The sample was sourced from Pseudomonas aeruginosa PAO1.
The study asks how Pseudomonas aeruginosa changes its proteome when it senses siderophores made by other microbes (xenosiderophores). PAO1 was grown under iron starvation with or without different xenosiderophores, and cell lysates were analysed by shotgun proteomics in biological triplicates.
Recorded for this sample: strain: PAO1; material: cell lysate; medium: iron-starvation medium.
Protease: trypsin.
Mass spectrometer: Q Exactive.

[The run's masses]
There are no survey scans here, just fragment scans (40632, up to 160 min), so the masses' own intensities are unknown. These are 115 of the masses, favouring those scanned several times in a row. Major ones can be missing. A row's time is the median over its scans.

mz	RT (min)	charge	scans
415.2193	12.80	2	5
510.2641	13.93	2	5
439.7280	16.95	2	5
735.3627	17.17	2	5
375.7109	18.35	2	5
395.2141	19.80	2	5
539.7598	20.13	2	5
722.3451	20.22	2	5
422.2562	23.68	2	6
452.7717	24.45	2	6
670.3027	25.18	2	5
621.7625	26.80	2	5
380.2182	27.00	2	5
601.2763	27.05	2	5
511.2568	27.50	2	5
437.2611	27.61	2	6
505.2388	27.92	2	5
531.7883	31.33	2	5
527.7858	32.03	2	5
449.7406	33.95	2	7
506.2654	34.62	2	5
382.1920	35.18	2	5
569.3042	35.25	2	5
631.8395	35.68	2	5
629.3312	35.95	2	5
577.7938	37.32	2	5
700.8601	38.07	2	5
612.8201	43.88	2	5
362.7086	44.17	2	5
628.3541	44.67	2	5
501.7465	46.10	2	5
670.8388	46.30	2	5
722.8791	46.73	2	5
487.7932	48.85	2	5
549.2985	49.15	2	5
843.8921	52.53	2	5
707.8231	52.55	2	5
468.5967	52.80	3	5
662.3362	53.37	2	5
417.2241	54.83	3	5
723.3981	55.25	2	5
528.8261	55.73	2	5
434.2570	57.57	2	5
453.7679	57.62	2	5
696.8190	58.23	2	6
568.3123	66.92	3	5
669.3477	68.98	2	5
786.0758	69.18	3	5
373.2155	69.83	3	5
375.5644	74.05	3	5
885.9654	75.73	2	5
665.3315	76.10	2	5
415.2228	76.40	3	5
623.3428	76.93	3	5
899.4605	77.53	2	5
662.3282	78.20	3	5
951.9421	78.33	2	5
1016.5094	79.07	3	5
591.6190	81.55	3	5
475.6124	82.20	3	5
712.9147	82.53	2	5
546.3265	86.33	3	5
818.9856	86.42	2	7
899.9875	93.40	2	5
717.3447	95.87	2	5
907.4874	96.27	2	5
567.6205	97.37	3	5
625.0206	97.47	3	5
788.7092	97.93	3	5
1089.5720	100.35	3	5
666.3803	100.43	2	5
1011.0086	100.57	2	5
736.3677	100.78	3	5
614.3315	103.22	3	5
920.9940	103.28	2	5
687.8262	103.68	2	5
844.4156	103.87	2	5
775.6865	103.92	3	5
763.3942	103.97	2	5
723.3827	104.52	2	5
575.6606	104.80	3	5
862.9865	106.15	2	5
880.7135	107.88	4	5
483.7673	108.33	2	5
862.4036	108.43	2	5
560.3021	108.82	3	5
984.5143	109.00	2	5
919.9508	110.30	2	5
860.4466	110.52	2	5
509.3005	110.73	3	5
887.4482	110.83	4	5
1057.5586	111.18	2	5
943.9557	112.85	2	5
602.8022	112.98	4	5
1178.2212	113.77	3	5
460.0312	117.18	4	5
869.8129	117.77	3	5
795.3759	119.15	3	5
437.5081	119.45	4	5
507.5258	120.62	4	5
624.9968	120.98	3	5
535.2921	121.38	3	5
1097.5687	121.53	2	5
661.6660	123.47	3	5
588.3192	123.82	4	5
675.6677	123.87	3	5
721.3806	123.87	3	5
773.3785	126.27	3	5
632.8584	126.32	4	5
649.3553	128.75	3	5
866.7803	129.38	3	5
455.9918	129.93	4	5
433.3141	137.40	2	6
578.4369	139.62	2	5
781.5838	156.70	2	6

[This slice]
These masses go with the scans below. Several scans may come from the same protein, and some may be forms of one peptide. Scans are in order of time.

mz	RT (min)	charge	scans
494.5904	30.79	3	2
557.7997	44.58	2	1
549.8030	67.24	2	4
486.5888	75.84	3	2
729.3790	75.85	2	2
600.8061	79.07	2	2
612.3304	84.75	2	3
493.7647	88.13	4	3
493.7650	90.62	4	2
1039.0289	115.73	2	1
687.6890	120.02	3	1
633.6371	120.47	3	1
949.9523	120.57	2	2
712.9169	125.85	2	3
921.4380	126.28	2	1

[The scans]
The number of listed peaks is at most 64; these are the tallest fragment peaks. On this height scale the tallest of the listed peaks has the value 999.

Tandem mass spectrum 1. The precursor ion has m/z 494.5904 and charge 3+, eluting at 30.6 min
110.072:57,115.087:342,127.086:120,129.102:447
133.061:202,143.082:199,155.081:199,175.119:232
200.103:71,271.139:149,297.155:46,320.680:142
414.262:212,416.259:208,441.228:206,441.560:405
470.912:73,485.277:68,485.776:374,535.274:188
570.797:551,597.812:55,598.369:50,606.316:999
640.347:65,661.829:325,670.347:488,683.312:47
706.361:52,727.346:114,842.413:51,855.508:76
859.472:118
Peak annotations: 110.072 -> imm(H); 115.087 -> a2; 143.082 -> b2; 175.119 -> y1; 200.103 -> int AQ; 271.139 -> b3; 320.680 -> y6 2+; 416.259 -> y4; 470.912 -> y14 3+; 535.274 -> y10 2+; 570.797 -> y11 2+; 606.316 -> y12 2+; 640.347 -> y6; 661.829 -> y13-NH3 2+; 670.347 -> y13 2+; 842.413 -> b9
What it could be:
- AAQAAGRTDSHGAIR (prob. 99%)
From: PvdL (pvdL, Q9I157)

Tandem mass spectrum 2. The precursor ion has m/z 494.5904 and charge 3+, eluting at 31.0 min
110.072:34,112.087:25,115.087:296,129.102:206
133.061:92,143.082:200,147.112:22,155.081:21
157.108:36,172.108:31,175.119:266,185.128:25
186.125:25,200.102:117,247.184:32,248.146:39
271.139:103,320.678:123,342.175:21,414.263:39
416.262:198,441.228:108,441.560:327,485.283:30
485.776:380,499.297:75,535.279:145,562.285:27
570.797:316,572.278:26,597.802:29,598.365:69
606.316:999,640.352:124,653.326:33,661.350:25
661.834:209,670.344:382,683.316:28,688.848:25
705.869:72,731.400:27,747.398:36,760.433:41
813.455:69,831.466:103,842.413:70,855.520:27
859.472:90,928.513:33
Same precursor as scan 1 and at about the same time. Shared peaks include scan 1's y1, y4, y6, y6 2+, y10 2+, y11 2+, y12 2+ and y13 2+.
Peak annotations: 110.072 -> imm(H); 112.087 -> imm(R-NH3); 115.087 -> a2; 143.082 -> b2; 157.108 -> y1-H2O; 172.108 -> int AQ-CO; 175.119 -> y1; 185.128 -> int AI; 200.102 -> int AQ; 271.139 -> b3; 320.678 -> y6 2+; 342.175 -> b4; 416.262 -> y4; 535.279 -> y10 2+; 562.285 -> y11-NH3 2+; 570.797 -> y11 2+; 597.802 -> y12-NH3 2+; 606.316 -> y12 2+; 640.352 -> y6; 661.834 -> y13-NH3 2+; 670.344 -> y13 2+; 705.869 -> y14 2+; 842.413 -> b9
What it could be:
- AAQAAGRTDSHGAIR (prob. 99%)
From: PvdL (pvdL, Q9I157)

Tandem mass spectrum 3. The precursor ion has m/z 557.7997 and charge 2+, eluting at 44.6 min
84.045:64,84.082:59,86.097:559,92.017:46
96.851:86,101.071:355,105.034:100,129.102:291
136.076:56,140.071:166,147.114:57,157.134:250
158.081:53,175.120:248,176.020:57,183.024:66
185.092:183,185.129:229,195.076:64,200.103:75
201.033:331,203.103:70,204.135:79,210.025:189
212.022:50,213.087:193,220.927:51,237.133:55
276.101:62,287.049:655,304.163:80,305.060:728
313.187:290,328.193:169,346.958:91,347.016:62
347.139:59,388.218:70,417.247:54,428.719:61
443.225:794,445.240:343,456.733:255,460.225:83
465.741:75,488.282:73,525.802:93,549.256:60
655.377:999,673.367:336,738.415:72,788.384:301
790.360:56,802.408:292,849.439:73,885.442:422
Peak annotations: 84.045 -> imm(Q-NH3); 84.082 -> imm(K-NH3); 86.097 -> imm(L/I); 101.071 -> imm(Q); 129.102 -> y1-H2O; 147.114 -> y1; 157.134 -> a2; 185.129 -> b2; 204.135 -> y2; 313.187 -> b3; 328.193 -> y7 2+; 347.139 -> int AQM(ox); 388.218 -> y4; 445.240 -> y5; 456.733 -> y9-H2O 2+; 460.225 -> b4; 465.741 -> y9 2+; 525.802 -> p-CH4SO 2+; 655.377 -> y7; 738.415 -> y8-CH4SO; 802.408 -> y8
What it could be:
- LAQM(ox)PLGPSGK (prob. 99%)
From: PvdL (pvdL, Q9I157)

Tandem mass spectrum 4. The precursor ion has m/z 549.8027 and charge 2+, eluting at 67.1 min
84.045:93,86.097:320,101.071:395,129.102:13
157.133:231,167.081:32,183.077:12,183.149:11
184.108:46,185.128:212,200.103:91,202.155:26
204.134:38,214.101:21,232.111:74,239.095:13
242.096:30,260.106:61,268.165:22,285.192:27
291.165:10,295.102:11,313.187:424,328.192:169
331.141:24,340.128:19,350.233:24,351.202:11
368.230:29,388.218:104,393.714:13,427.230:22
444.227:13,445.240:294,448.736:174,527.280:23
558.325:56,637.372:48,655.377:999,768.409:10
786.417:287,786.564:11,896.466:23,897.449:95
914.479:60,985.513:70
Against scan 3, this peptide measures about 15.99 Da lighter. Shared peaks include that scan's b2, b3, y2, y4, y5, y7 and y7 2+. Moved by the same mass: that scan's b4 to 444.227, y8 to 786.417.
Peak annotations: 84.045 -> imm(Q-NH3); 86.097 -> imm(L/I); 101.071 -> imm(Q); 129.102 -> y1-H2O; 157.133 -> a2; 185.128 -> b2; 200.103 -> int AQ; 204.134 -> y2; 232.111 -> int QM-CO; 260.106 -> int QM; 268.165 -> int PLG; 285.192 -> a3; 291.165 -> y3; 313.187 -> b3; 328.192 -> y7 2+; 331.141 -> int AQM; 388.218 -> y4; 393.714 -> y8 2+; 427.230 -> y5-H2O; 444.227 -> b4; 445.240 -> y5; 448.736 -> y9-H2O 2+; 558.325 -> y6; 637.372 -> y7-H2O; 655.377 -> y7; 768.409 -> y8-H2O; 786.417 -> y8; 896.466 -> y9-H2O; 897.449 -> y9-NH3; 914.479 -> y9; 985.513 -> y10
What it could be:
- LAQMPLGPSGK (prob. 99%)
From: PvdL (pvdL, Q9I157)

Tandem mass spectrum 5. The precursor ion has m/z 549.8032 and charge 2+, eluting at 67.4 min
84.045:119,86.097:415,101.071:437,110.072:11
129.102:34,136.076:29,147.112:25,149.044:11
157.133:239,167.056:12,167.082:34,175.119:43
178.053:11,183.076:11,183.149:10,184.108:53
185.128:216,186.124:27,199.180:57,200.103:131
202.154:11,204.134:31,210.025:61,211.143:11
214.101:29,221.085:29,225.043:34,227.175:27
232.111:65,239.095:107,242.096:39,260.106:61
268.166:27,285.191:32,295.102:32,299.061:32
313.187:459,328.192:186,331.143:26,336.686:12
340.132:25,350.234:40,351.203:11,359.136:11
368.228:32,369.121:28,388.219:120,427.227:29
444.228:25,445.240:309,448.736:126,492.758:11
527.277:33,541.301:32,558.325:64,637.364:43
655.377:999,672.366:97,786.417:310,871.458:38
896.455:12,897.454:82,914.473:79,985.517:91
Same precursor as scan 4 and at about the same time. Recurring here: that scan's y4, y5, y6, y7, y7 2+, y8, y9 and y10.
Peak annotations: 84.045 -> imm(Q-NH3); 86.097 -> imm(L/I); 101.071 -> imm(Q); 129.102 -> y1-H2O; 147.112 -> y1; 157.133 -> a2; 183.149 -> int PL-CO; 185.128 -> b2; 186.124 -> y2-H2O; 200.103 -> int AQ; 204.134 -> y2; 211.143 -> int PL; 232.111 -> int QM-CO; 260.106 -> int QM; 268.166 -> int PLG; 285.191 -> a3; 313.187 -> b3; 328.192 -> y7 2+; 331.143 -> int AQM; 388.219 -> y4; 427.227 -> y5-H2O; 444.228 -> b4; 445.240 -> y5; 448.736 -> y9-H2O 2+; 541.301 -> y6-NH3; 558.325 -> y6; 637.364 -> y7-H2O; 655.377 -> y7; 786.417 -> y8; 897.454 -> y9-NH3; 914.473 -> y9; 985.517 -> y10
What it could be:
- LAQMPLGPSGK (prob. 99%)
From: PvdL (pvdL, Q9I157)

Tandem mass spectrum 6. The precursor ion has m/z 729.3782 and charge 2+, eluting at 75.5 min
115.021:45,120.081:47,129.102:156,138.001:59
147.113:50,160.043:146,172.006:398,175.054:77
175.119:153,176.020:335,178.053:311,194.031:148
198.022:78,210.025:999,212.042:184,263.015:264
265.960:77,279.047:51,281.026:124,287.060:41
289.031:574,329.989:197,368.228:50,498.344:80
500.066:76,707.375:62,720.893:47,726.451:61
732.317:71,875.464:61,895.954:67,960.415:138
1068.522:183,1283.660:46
Peak annotations: 175.119 -> y1; 368.228 -> y3-NH3; 498.344 -> y4; 726.451 -> y6; 732.317 -> b6; 960.415 -> b8; 1283.660 -> b11
What it could be:
- TRQAC(cam)DVELPLR (prob. 90%)
From: PvdL (pvdL, Q9I157)

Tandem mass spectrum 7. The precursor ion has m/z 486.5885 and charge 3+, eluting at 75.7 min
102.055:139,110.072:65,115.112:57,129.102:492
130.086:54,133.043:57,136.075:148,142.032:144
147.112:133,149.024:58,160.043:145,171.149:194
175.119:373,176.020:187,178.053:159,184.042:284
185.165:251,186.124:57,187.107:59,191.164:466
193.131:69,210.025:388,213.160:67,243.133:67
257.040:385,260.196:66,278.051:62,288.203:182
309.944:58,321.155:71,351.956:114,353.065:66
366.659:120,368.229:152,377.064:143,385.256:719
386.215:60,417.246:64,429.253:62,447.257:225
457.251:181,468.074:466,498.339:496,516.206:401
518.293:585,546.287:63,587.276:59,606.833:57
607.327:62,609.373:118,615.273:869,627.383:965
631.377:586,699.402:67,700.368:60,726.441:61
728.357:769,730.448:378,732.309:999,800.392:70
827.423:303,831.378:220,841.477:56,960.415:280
The same neutral mass as scan 6, in a different charge state and at about the same time. Shared peaks include scan 6's b6, b8, y1 and y4.
Peak annotations: 102.055 -> imm(E); 133.043 -> imm(C(cam)); 175.119 -> y1; 193.131 -> y3 2+; 288.203 -> y2; 366.659 -> b6 2+; 368.229 -> y3-NH3; 385.256 -> y3; 386.215 -> b3; 457.251 -> b4; 498.339 -> y4; 609.373 -> y5-H2O; 627.383 -> y5; 732.309 -> b6; 831.378 -> b7; 841.477 -> y7; 960.415 -> b8
What it could be:
- TRQAC(cam)DVELPLR (prob. 99%)
From: PvdL (pvdL, Q9I157)

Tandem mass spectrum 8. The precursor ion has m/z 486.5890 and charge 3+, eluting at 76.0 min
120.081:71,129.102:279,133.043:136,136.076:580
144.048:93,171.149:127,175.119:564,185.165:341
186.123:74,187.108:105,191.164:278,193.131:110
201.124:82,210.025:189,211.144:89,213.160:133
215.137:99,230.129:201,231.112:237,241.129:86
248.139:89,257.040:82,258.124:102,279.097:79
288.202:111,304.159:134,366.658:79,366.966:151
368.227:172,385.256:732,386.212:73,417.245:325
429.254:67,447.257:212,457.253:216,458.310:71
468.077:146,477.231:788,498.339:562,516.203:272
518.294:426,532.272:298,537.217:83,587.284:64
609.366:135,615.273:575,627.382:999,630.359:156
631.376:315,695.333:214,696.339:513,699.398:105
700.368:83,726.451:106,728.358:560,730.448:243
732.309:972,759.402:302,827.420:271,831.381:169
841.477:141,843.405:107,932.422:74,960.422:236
Same precursor as scan 7 and at about the same time. Shared peaks include that scan's b8, y1, y2, y3, y3 2+, y4, y5 and y7.
Peak annotations: 133.043 -> imm(C(cam)); 175.119 -> y1; 193.131 -> y3 2+; 241.129 -> b2-NH3; 288.202 -> y2; 366.658 -> b6 2+; 368.227 -> y3-NH3; 385.256 -> y3; 386.212 -> b3; 429.254 -> a4; 457.253 -> b4; 498.339 -> y4; 609.366 -> y5-H2O; 627.382 -> y5; 726.451 -> y6; 732.309 -> b6; 831.381 -> b7; 841.477 -> y7; 932.422 -> a8; 960.422 -> b8
What it could be:
- TRQAC(cam)DVELPLR (prob. 99%)
From: PvdL (pvdL, Q9I157)

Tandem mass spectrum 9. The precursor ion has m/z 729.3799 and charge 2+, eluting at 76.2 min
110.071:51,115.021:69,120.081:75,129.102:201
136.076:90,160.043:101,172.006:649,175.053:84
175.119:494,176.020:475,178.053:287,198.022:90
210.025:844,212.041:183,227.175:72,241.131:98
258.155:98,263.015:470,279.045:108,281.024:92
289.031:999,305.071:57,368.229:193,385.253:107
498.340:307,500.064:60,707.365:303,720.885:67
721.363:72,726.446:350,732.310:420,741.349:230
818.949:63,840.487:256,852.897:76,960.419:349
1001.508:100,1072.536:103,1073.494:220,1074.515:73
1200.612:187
Same neutral mass as scan 8, in a different charge state and at about the same time. Shared peaks include scan 8's b6, b8, y1, y3, y4 and y6.
Peak annotations: 175.119 -> y1; 241.131 -> b2-NH3; 258.155 -> b2; 368.229 -> y3-NH3; 385.253 -> y3; 498.340 -> y4; 726.446 -> y6; 732.310 -> b6; 960.419 -> b8; 1001.508 -> y8; 1072.536 -> y9; 1073.494 -> b9; 1200.612 -> y10
What it could be:
- TRQAC(cam)DVELPLR (prob. 99%)
From: PvdL (pvdL, Q9I157)

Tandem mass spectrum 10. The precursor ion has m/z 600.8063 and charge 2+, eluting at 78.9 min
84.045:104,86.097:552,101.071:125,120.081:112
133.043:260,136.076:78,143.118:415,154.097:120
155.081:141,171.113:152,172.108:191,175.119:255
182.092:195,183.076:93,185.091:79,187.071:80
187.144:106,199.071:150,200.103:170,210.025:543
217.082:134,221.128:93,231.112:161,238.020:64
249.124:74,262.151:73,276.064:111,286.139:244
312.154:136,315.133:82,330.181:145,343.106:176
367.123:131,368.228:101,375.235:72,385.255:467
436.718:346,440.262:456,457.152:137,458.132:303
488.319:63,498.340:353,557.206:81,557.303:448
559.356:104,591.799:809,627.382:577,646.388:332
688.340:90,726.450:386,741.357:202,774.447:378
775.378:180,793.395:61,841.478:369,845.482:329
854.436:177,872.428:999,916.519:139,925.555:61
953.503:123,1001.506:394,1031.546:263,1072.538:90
Relative to scan 6, this peptide measures about 257.14 Da lighter. Shared peaks include that scan's y1, y4 and y6.
Peak annotations: 84.045 -> imm(E-H2O); 86.097 -> imm(L/I); 101.071 -> a1; 133.043 -> imm(C(cam)); 172.108 -> a2; 175.119 -> y1; 182.092 -> b2-H2O; 183.076 -> b2-NH3; 200.103 -> b2; 276.064 -> int C(cam)D; 343.106 -> b3-NH3; 368.228 -> y3-NH3; 385.255 -> y3; 457.152 -> b4-H2O; 458.132 -> b4-NH3; 498.340 -> y4; 557.206 -> b5-NH3; 591.799 -> p-H2O 2+; 627.382 -> y5; 726.450 -> y6; 841.478 -> y7; 1001.506 -> y8; 1072.538 -> y9
What it could be:
- QAC(cam)DVELPLR (prob. 99%)
From: PvdL (pvdL, Q9I157)
Another precursor seems to contribute: GIDAAQSALLSR, charge 2, m/z 601.33; its peaks: 171.113 -> b2; 262.151 -> y2; 286.139 -> b3; 375.235 -> y3; 488.319 -> y4; 559.356 -> y5; 646.388 -> y6; 774.447 -> y7; 845.482 -> y8; 916.519 -> y9; 1031.546 -> y10

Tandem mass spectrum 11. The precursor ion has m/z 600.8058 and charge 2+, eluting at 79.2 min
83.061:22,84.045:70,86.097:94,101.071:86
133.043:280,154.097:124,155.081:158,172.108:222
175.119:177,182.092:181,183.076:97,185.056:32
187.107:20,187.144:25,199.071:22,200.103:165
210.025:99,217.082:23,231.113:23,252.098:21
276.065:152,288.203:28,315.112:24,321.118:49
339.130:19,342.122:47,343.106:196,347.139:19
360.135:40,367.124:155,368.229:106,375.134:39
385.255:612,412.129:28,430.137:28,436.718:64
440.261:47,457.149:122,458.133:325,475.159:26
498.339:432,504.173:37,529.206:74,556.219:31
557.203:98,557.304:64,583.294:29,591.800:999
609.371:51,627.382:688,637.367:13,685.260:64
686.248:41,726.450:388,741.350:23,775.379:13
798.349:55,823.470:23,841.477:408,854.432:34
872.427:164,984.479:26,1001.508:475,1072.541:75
Same precursor as scan 10 and at about the same time. Shared peaks include scan 10's y1, y3, y4, y5, y6, y7, y8 and y9.
Peak annotations: 84.045 -> imm(E-H2O); 86.097 -> imm(L/I); 101.071 -> a1; 133.043 -> imm(C(cam)); 172.108 -> a2; 175.119 -> y1; 182.092 -> b2-H2O; 183.076 -> b2-NH3; 200.103 -> b2; 276.065 -> int C(cam)D; 288.203 -> y2; 342.122 -> b3-H2O; 343.106 -> b3-NH3; 360.135 -> b3; 368.229 -> y3-NH3; 375.134 -> int C(cam)DV; 385.255 -> y3; 457.149 -> b4-H2O; 458.133 -> b4-NH3; 475.159 -> b4; 498.339 -> y4; 504.173 -> int C(cam)DVE; 556.219 -> b5-H2O; 557.203 -> b5-NH3; 591.800 -> p-H2O 2+; 609.371 -> y5-H2O; 627.382 -> y5; 685.260 -> b6-H2O; 686.248 -> b6-NH3; 726.450 -> y6; 798.349 -> b7-H2O; 823.470 -> y7-H2O; 841.477 -> y7; 984.479 -> y8-NH3; 1001.508 -> y8; 1072.541 -> y9
What it could be:
- QAC(cam)DVELPLR (prob. 99%)
From: PvdL (pvdL, Q9I157)

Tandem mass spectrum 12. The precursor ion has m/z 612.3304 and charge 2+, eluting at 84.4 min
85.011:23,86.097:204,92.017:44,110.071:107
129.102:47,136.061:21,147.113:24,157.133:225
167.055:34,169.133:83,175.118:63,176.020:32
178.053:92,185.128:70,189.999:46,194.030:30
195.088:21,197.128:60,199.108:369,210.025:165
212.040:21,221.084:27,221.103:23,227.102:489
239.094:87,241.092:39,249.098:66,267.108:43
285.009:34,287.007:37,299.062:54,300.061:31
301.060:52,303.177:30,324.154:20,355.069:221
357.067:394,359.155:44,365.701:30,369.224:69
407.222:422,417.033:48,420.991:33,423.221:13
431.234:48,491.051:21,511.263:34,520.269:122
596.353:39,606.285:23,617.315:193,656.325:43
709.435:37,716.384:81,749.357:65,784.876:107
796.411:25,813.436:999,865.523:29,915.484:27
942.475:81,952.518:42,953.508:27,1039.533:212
Peak annotations: 86.097 -> imm(L/I); 157.133 -> a2; 169.133 -> int PV-CO; 175.118 -> y1; 185.128 -> b2; 197.128 -> int PV; 199.108 -> int PE-CO; 227.102 -> int PE; 303.177 -> y2; 324.154 -> int PEP; 407.222 -> y6 2+; 423.221 -> int PEPV; 431.234 -> y3; 511.263 -> y8-H2O 2+; 520.269 -> y8 2+; 617.315 -> y4; 716.384 -> y5; 796.411 -> y6-NH3; 813.436 -> y6; 942.475 -> y7; 1039.533 -> y8
What it could be:
- ALPEPVWQQR (prob. 99%)
From: PvdL (pvdL, Q9I157)

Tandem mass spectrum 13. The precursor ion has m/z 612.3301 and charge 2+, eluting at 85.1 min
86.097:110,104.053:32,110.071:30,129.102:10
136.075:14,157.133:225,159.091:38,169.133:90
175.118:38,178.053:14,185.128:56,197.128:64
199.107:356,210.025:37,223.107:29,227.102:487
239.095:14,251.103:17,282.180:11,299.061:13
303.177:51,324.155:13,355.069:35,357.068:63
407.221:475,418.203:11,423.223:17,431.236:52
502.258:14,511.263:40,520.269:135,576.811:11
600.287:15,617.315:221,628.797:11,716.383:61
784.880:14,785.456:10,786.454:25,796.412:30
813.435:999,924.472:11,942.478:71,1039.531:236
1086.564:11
The same precursor as scan 12. Recurring here: that scan's y3, y4, y5, y6, y6 2+, y7, y8 and y8 2+.
Peak annotations: 86.097 -> imm(L/I); 157.133 -> a2; 159.091 -> imm(W); 169.133 -> int PV-CO; 175.118 -> y1; 185.128 -> b2; 197.128 -> int PV; 199.107 -> int PE-CO; 227.102 -> int PE; 282.180 -> b3; 303.177 -> y2; 324.155 -> int PEP; 407.221 -> y6 2+; 423.223 -> int PEPV; 431.236 -> y3; 511.263 -> y8-H2O 2+; 520.269 -> y8 2+; 576.811 -> y9 2+; 600.287 -> y4-NH3; 617.315 -> y4; 716.383 -> y5; 796.412 -> y6-NH3; 813.435 -> y6; 924.472 -> y7-H2O; 942.478 -> y7; 1039.531 -> y8
What it could be:
- ALPEPVWQQR (prob. 99%)
From: PvdL (pvdL, Q9I157)

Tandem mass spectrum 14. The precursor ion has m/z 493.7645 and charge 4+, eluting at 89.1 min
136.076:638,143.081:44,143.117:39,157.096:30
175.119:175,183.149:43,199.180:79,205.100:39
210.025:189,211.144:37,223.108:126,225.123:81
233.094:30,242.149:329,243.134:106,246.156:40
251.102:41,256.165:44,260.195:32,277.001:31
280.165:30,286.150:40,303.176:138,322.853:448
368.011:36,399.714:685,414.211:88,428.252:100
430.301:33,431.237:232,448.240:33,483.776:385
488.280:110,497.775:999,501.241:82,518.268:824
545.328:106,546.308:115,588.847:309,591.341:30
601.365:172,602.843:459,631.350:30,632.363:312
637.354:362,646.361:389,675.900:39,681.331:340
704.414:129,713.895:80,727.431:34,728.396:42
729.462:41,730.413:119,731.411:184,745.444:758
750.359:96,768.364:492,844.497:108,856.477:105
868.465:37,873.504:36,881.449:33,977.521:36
Peak annotations: 136.076 -> imm(Y); 175.119 -> y1; 183.149 -> int PL-CO; 211.144 -> int PL; 223.108 -> int SY-CO; 233.094 -> int SY-H2O; 251.102 -> int SY; 286.150 -> y2-NH3; 303.176 -> y2; 399.714 -> b6 2+; 414.211 -> y3-NH3; 431.237 -> y3; 448.240 -> b7 2+; 497.775 -> b8 2+; 501.241 -> y4-NH3; 518.268 -> y4; 602.843 -> b10 2+; 637.354 -> b11-H2O 2+; 646.361 -> b11 2+; 681.331 -> y5; 750.359 -> y6-H2O; 768.364 -> y6; 881.449 -> y7; 977.521 -> b8-NH3
What it could be:
- RIDREQPVPLSYSQQR (prob. 99%)
From: PvdL (pvdL, Q9I157)

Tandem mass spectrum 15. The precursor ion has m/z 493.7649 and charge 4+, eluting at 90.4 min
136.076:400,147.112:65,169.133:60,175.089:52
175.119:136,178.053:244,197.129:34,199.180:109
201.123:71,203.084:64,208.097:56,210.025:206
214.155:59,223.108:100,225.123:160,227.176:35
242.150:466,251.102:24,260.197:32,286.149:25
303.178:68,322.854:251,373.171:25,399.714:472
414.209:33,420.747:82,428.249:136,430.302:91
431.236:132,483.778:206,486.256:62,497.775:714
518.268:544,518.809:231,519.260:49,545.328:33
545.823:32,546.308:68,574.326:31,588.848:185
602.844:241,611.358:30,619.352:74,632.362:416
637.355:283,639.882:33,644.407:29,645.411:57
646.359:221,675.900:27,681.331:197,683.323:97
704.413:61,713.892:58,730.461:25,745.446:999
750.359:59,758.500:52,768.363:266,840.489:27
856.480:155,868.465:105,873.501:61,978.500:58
The same precursor as scan 14. Shared peaks include that scan's b10 2+, b11 2+, y1, y2, y3, y4, y5 and y6.
Peak annotations: 136.076 -> imm(Y); 169.133 -> int PV-CO; 175.119 -> y1; 197.129 -> int PV; 201.123 -> int LS; 223.108 -> int SY-CO; 251.102 -> int SY; 286.149 -> y2-NH3; 303.178 -> y2; 399.714 -> b6 2+; 414.209 -> y3-NH3; 431.236 -> y3; 497.775 -> b8 2+; 518.268 -> y4; 602.844 -> b10 2+; 637.355 -> b11-H2O 2+; 646.359 -> b11 2+; 681.331 -> y5; 750.359 -> y6-H2O; 768.363 -> y6; 978.500 -> y8
What it could be:
- RIDREQPVPLSYSQQR (prob. 99%)
From: PvdL (pvdL, Q9I157)

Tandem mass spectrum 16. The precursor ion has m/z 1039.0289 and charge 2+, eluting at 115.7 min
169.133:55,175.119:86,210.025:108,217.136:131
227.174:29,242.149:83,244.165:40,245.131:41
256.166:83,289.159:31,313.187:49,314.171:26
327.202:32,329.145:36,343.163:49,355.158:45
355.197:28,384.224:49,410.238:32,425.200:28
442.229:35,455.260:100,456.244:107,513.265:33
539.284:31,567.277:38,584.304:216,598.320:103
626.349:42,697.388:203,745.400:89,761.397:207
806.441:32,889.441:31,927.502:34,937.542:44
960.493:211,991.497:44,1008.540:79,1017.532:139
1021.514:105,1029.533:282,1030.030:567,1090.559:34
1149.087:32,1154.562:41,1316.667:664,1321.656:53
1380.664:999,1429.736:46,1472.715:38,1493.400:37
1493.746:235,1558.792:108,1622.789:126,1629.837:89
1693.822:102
Peak annotations: 175.119 -> y1; 242.149 -> int LQ; 256.166 -> b3; 313.187 -> int ALQ; 314.171 -> int AEL; 329.145 -> int QAE; 384.224 -> b4; 442.229 -> int LQAE; 455.260 -> b5; 567.277 -> b6-NH3; 584.304 -> b6; 697.388 -> b7; 761.397 -> y6; 927.502 -> y8-CH4SO; 991.497 -> y8; 1030.030 -> p-H2O 2+; 1154.562 -> y9; 1316.667 -> y11-CH4SO; 1380.664 -> y11; 1493.746 -> y12; 1558.792 -> y13-CH4SO; 1622.789 -> y13; 1629.837 -> y14-CH4SO; 1693.822 -> y14
What it could be:
- AALQAELPEYMVPTQLM(ox)R (prob. 80%)
- AALQAELPEYM(ox)VPTQLMR (prob. 20%)
From: PvdL (pvdL, Q9I157)

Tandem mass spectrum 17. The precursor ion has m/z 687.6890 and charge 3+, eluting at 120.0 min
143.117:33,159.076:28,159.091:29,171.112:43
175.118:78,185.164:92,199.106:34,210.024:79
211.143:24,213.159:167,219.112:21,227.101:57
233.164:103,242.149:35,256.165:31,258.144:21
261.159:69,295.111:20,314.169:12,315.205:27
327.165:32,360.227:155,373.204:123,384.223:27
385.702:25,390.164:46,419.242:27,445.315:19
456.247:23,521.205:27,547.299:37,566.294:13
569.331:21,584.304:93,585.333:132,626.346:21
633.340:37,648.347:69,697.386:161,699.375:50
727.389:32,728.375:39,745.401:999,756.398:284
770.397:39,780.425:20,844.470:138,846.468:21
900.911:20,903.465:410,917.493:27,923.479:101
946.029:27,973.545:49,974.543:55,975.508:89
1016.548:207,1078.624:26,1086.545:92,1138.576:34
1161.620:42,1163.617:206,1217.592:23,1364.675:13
Peak annotations: 171.112 -> int PT-CO; 175.118 -> y1; 199.106 -> int PT; 211.143 -> int LP; 227.101 -> int PE; 242.149 -> int LQ; 256.165 -> b3; 295.111 -> int YM; 314.169 -> int AEL; 327.165 -> int PTQ; 373.204 -> y6 2+; 384.223 -> b4; 390.164 -> int PEY; 419.242 -> y3; 521.205 -> int PEYM; 547.299 -> y4; 566.294 -> b6-H2O; 584.304 -> b6; 648.347 -> y5; 697.386 -> b7; 727.389 -> y6-H2O; 728.375 -> y6-NH3; 745.401 -> y6; 844.470 -> y7; 923.479 -> b9; 975.508 -> y8; 1086.545 -> b10; 1138.576 -> y9; 1217.592 -> b11; 1364.675 -> y11
What it could be:
- AALQAELPEYMVPTQLMR (prob. 99%)
From: PvdL (pvdL, Q9I157)

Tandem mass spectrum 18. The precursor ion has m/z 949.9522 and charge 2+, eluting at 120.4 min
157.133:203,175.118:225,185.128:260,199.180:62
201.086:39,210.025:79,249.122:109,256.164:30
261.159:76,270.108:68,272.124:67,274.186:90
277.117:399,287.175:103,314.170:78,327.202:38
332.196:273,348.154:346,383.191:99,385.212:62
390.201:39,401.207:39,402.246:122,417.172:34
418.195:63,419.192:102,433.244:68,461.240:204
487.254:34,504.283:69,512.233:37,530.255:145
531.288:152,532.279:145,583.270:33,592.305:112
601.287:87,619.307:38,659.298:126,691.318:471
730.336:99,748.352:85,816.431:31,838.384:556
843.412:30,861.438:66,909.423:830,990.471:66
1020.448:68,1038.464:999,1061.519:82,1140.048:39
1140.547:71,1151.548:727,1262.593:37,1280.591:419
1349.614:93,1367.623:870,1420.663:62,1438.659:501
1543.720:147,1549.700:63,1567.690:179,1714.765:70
Peak annotations: 157.133 -> a2; 175.118 -> y1; 185.128 -> b2; 201.086 -> int EA; 249.122 -> int FE-CO; 261.159 -> int LF; 274.186 -> y2; 277.117 -> int FE; 314.170 -> int LEA; 332.196 -> b3; 348.154 -> int FEA; 390.201 -> int LFE; 402.246 -> y3; 433.244 -> a4; 461.240 -> b4; 504.283 -> a5; 531.288 -> y4; 532.279 -> b5; 619.307 -> b6; 691.318 -> y5; 730.336 -> b7-H2O; 748.352 -> b7; 838.384 -> y6; 861.438 -> b8; 909.423 -> y7; 990.471 -> b9; 1020.448 -> y8-H2O; 1038.464 -> y8; 1061.519 -> b10; 1151.548 -> y9; 1262.593 -> y10-H2O; 1280.591 -> y10; 1349.614 -> y11-H2O; 1367.623 -> y11; 1420.663 -> y12-H2O; 1438.659 -> y12; 1549.700 -> y13-H2O; 1567.690 -> y13; 1714.765 -> y14
What it could be:
- ALFEASELEAFC(cam)EQVR (prob. 99%)
From: PvdL (pvdL, Q9I157)

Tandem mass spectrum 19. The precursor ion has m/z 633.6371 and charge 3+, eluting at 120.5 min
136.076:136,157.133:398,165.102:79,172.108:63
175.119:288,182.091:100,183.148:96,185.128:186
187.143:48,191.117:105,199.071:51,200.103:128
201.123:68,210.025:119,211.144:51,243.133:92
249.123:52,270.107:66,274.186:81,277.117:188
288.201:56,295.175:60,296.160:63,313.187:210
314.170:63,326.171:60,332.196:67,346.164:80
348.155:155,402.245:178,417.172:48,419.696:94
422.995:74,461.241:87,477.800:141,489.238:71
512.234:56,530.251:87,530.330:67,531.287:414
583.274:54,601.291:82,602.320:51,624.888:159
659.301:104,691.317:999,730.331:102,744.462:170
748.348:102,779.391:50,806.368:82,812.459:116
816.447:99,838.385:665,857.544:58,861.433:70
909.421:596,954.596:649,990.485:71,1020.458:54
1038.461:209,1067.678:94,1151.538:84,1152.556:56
Same neutral mass as scan 18, in a different charge state and at about the same time. Shared peaks include scan 18's y2, y3, y4, y5, y6, y7, y8 and y9.
Peak annotations: 157.133 -> a2; 175.119 -> y1; 185.128 -> b2; 243.133 -> int EL; 249.123 -> int FE-CO; 274.186 -> y2; 277.117 -> int FE; 296.160 -> int LEA-H2O; 314.170 -> int LEA; 332.196 -> b3; 346.164 -> y5 2+; 348.155 -> int FEA; 402.245 -> y3; 419.696 -> y6 2+; 461.241 -> b4; 531.287 -> y4; 601.291 -> b6-H2O; 691.317 -> y5; 730.331 -> b7-H2O; 748.348 -> b7; 838.385 -> y6; 861.433 -> b8; 909.421 -> y7; 990.485 -> b9; 1020.458 -> y8-H2O; 1038.461 -> y8; 1151.538 -> y9
What it could be:
- ALFEASELEAFC(cam)EQVR (prob. 99%)
From: PvdL (pvdL, Q9I157)

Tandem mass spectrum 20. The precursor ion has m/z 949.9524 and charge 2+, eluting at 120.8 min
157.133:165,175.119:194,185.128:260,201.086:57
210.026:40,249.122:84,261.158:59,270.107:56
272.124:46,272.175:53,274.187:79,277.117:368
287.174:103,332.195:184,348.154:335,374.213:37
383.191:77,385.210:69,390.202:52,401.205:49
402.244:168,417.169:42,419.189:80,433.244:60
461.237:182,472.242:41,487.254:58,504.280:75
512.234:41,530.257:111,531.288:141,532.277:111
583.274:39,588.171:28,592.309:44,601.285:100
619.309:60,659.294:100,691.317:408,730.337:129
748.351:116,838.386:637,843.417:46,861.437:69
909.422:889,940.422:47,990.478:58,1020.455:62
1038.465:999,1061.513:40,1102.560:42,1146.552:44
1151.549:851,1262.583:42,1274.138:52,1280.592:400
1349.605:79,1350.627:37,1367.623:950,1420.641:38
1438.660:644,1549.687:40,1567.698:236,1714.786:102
Same precursor as scan 18 and at about the same time. Shared peaks include that scan's y6, y7, y8, y9, y10, y11, y12 and y13.
Peak annotations: 157.133 -> a2; 175.119 -> y1; 185.128 -> b2; 201.086 -> int EA; 249.122 -> int FE-CO; 261.158 -> int LF; 274.187 -> y2; 277.117 -> int FE; 332.195 -> b3; 348.154 -> int FEA; 390.202 -> int LFE; 401.205 -> int ASEL; 402.244 -> y3; 433.244 -> a4; 461.237 -> b4; 504.280 -> a5; 531.288 -> y4; 532.277 -> b5; 619.309 -> b6; 691.317 -> y5; 730.337 -> b7-H2O; 748.351 -> b7; 838.386 -> y6; 843.417 -> b8-H2O; 861.437 -> b8; 909.422 -> y7; 990.478 -> b9; 1020.455 -> y8-H2O; 1038.465 -> y8; 1061.513 -> b10; 1151.549 -> y9; 1262.583 -> y10-H2O; 1280.592 -> y10; 1349.605 -> y11-H2O; 1367.623 -> y11; 1420.641 -> y12-H2O; 1438.660 -> y12; 1549.687 -> y13-H2O; 1567.698 -> y13
What it could be:
- ALFEASELEAFC(cam)EQVR (prob. 99%)
From: PvdL (pvdL, Q9I157)

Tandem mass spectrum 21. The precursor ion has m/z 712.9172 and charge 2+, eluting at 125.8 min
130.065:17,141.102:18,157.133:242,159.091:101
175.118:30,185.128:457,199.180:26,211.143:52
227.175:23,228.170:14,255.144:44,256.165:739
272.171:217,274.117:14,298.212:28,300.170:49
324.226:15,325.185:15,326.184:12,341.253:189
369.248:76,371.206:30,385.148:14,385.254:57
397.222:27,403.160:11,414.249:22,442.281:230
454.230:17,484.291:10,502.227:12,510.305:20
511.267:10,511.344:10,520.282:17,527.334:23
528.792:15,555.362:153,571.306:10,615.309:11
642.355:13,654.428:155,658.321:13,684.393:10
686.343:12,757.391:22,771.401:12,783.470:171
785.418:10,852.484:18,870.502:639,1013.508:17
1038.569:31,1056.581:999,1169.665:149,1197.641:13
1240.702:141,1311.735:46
Peak annotations: 157.133 -> a2; 159.091 -> imm(W); 175.118 -> y1; 185.128 -> b2; 211.143 -> int LP; 228.170 -> a3; 255.144 -> y2-NH3; 256.165 -> b3; 272.171 -> y2; 274.117 -> int WS; 300.170 -> int IW; 341.253 -> a4; 369.248 -> b4; 371.206 -> int AIW; 385.148 -> int WSE-H2O; 385.254 -> y3; 403.160 -> int WSE; 502.227 -> int WSEV; 520.282 -> y9-NH3 2+; 528.792 -> y9 2+; 555.362 -> y5; 642.355 -> b6; 654.428 -> y6; 771.401 -> b7; 783.470 -> y7; 852.484 -> y8-H2O; 870.502 -> y8; 1038.569 -> y9-H2O; 1056.581 -> y9; 1169.665 -> y10; 1240.702 -> y11; 1311.735 -> y12
What it could be:
- IAAIWSEVLGLPR (prob. 99%)
From: PvdL (pvdL, Q9I157)

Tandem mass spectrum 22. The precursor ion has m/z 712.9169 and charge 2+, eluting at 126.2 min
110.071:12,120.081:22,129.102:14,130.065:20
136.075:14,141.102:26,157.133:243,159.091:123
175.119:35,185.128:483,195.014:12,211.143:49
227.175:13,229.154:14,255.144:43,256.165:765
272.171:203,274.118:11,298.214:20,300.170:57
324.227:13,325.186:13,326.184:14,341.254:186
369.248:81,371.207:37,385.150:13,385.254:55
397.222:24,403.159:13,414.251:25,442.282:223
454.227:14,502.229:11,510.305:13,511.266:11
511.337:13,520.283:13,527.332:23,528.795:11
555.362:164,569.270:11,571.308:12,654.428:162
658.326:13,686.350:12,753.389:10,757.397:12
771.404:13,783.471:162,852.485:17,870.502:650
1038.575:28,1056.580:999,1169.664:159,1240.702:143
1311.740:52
Same precursor as scan 21 and at about the same time. Recurring here: scan 21's y6, y7, y8, y9, y9 2+, y10, y11 and y12.
Peak annotations: 157.133 -> a2; 159.091 -> imm(W); 175.119 -> y1; 185.128 -> b2; 211.143 -> int LP; 255.144 -> y2-NH3; 256.165 -> b3; 272.171 -> y2; 274.118 -> int WS; 300.170 -> int IW; 341.254 -> a4; 369.248 -> b4; 371.207 -> int AIW; 385.150 -> int WSE-H2O; 385.254 -> y3; 403.159 -> int WSE; 502.229 -> int WSEV; 520.283 -> y9-NH3 2+; 528.795 -> y9 2+; 555.362 -> y5; 654.428 -> y6; 753.389 -> b7-H2O; 771.404 -> b7; 783.471 -> y7; 852.485 -> y8-H2O; 870.502 -> y8; 1038.575 -> y9-H2O; 1056.580 -> y9; 1169.664 -> y10; 1240.702 -> y11; 1311.740 -> y12
What it could be:
- IAAIWSEVLGLPR (prob. 99%)
From: PvdL (pvdL, Q9I157)

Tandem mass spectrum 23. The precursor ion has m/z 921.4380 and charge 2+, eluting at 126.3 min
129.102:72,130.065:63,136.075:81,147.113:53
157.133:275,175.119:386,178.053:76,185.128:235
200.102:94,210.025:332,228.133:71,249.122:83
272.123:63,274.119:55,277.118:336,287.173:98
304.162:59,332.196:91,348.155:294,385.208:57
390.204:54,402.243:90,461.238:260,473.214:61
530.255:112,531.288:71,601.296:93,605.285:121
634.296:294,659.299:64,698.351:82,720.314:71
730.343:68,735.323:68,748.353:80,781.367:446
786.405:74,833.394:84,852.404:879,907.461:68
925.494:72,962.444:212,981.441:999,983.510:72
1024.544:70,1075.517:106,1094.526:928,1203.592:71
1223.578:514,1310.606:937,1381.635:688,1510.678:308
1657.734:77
Relative to scan 19, the neutral mass is about 57.03 Da lighter. The peaks in common include scan 19's b2, b3, b4, b7, y1, y3 and y4. Moved by the same mass: scan 19's y5 to 634.296, y6 to 781.367, y7 to 852.404, y8 to 981.441, y9 to 1094.526.
Peak annotations: 157.133 -> a2; 175.119 -> y1; 185.128 -> b2; 228.133 -> int QV; 249.122 -> int FE-CO; 277.118 -> int FE; 332.196 -> b3; 348.155 -> int FEA; 390.204 -> int LFE; 402.243 -> y3; 461.238 -> b4; 531.288 -> y4; 601.296 -> b6-H2O; 634.296 -> y5; 730.343 -> b7-H2O; 748.353 -> b7; 781.367 -> y6; 852.404 -> y7; 981.441 -> y8; 1094.526 -> y9; 1223.578 -> y10; 1310.606 -> y11; 1381.635 -> y12; 1510.678 -> y13; 1657.734 -> y14
What it could be:
- ALFEASELEAFCEQVR (prob. 99%)
From: PvdL (pvdL, Q9I157)

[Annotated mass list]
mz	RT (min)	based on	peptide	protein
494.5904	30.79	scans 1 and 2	AAQAAGRTDSHGAIR	pvdL
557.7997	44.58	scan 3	LAQM(ox)PLGPSGK	pvdL
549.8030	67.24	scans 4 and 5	LAQMPLGPSGK	pvdL
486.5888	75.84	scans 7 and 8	TRQAC(cam)DVELPLR	pvdL
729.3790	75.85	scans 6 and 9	TRQAC(cam)DVELPLR	pvdL
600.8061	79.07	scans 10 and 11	QAC(cam)DVELPLR	pvdL
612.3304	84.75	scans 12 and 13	ALPEPVWQQR	pvdL
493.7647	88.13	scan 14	RIDREQPVPLSYSQQR	pvdL
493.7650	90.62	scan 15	RIDREQPVPLSYSQQR	pvdL
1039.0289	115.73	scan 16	AALQAELPEYMVPTQLM(ox)R (site uncertain)	pvdL
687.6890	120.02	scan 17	AALQAELPEYMVPTQLMR	pvdL
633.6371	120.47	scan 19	ALFEASELEAFC(cam)EQVR	pvdL
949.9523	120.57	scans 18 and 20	ALFEASELEAFC(cam)EQVR	pvdL
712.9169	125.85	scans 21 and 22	IAAIWSEVLGLPR	pvdL
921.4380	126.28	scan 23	ALFEASELEAFCEQVR	pvdL

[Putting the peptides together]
- Scans 1, 2, 3, 4, 5, 6, 7, 8, 9, 10, 11, 12, 13, 14, 15, 16, 17, 18, 19, 20, 21, 22 and 23: 9 peptides of PvdL (pvdL, Q9I157). These scans cover residues 1588-1616, 1621-1630, 1643-1655 and 1679-1737 of its 4342 residues.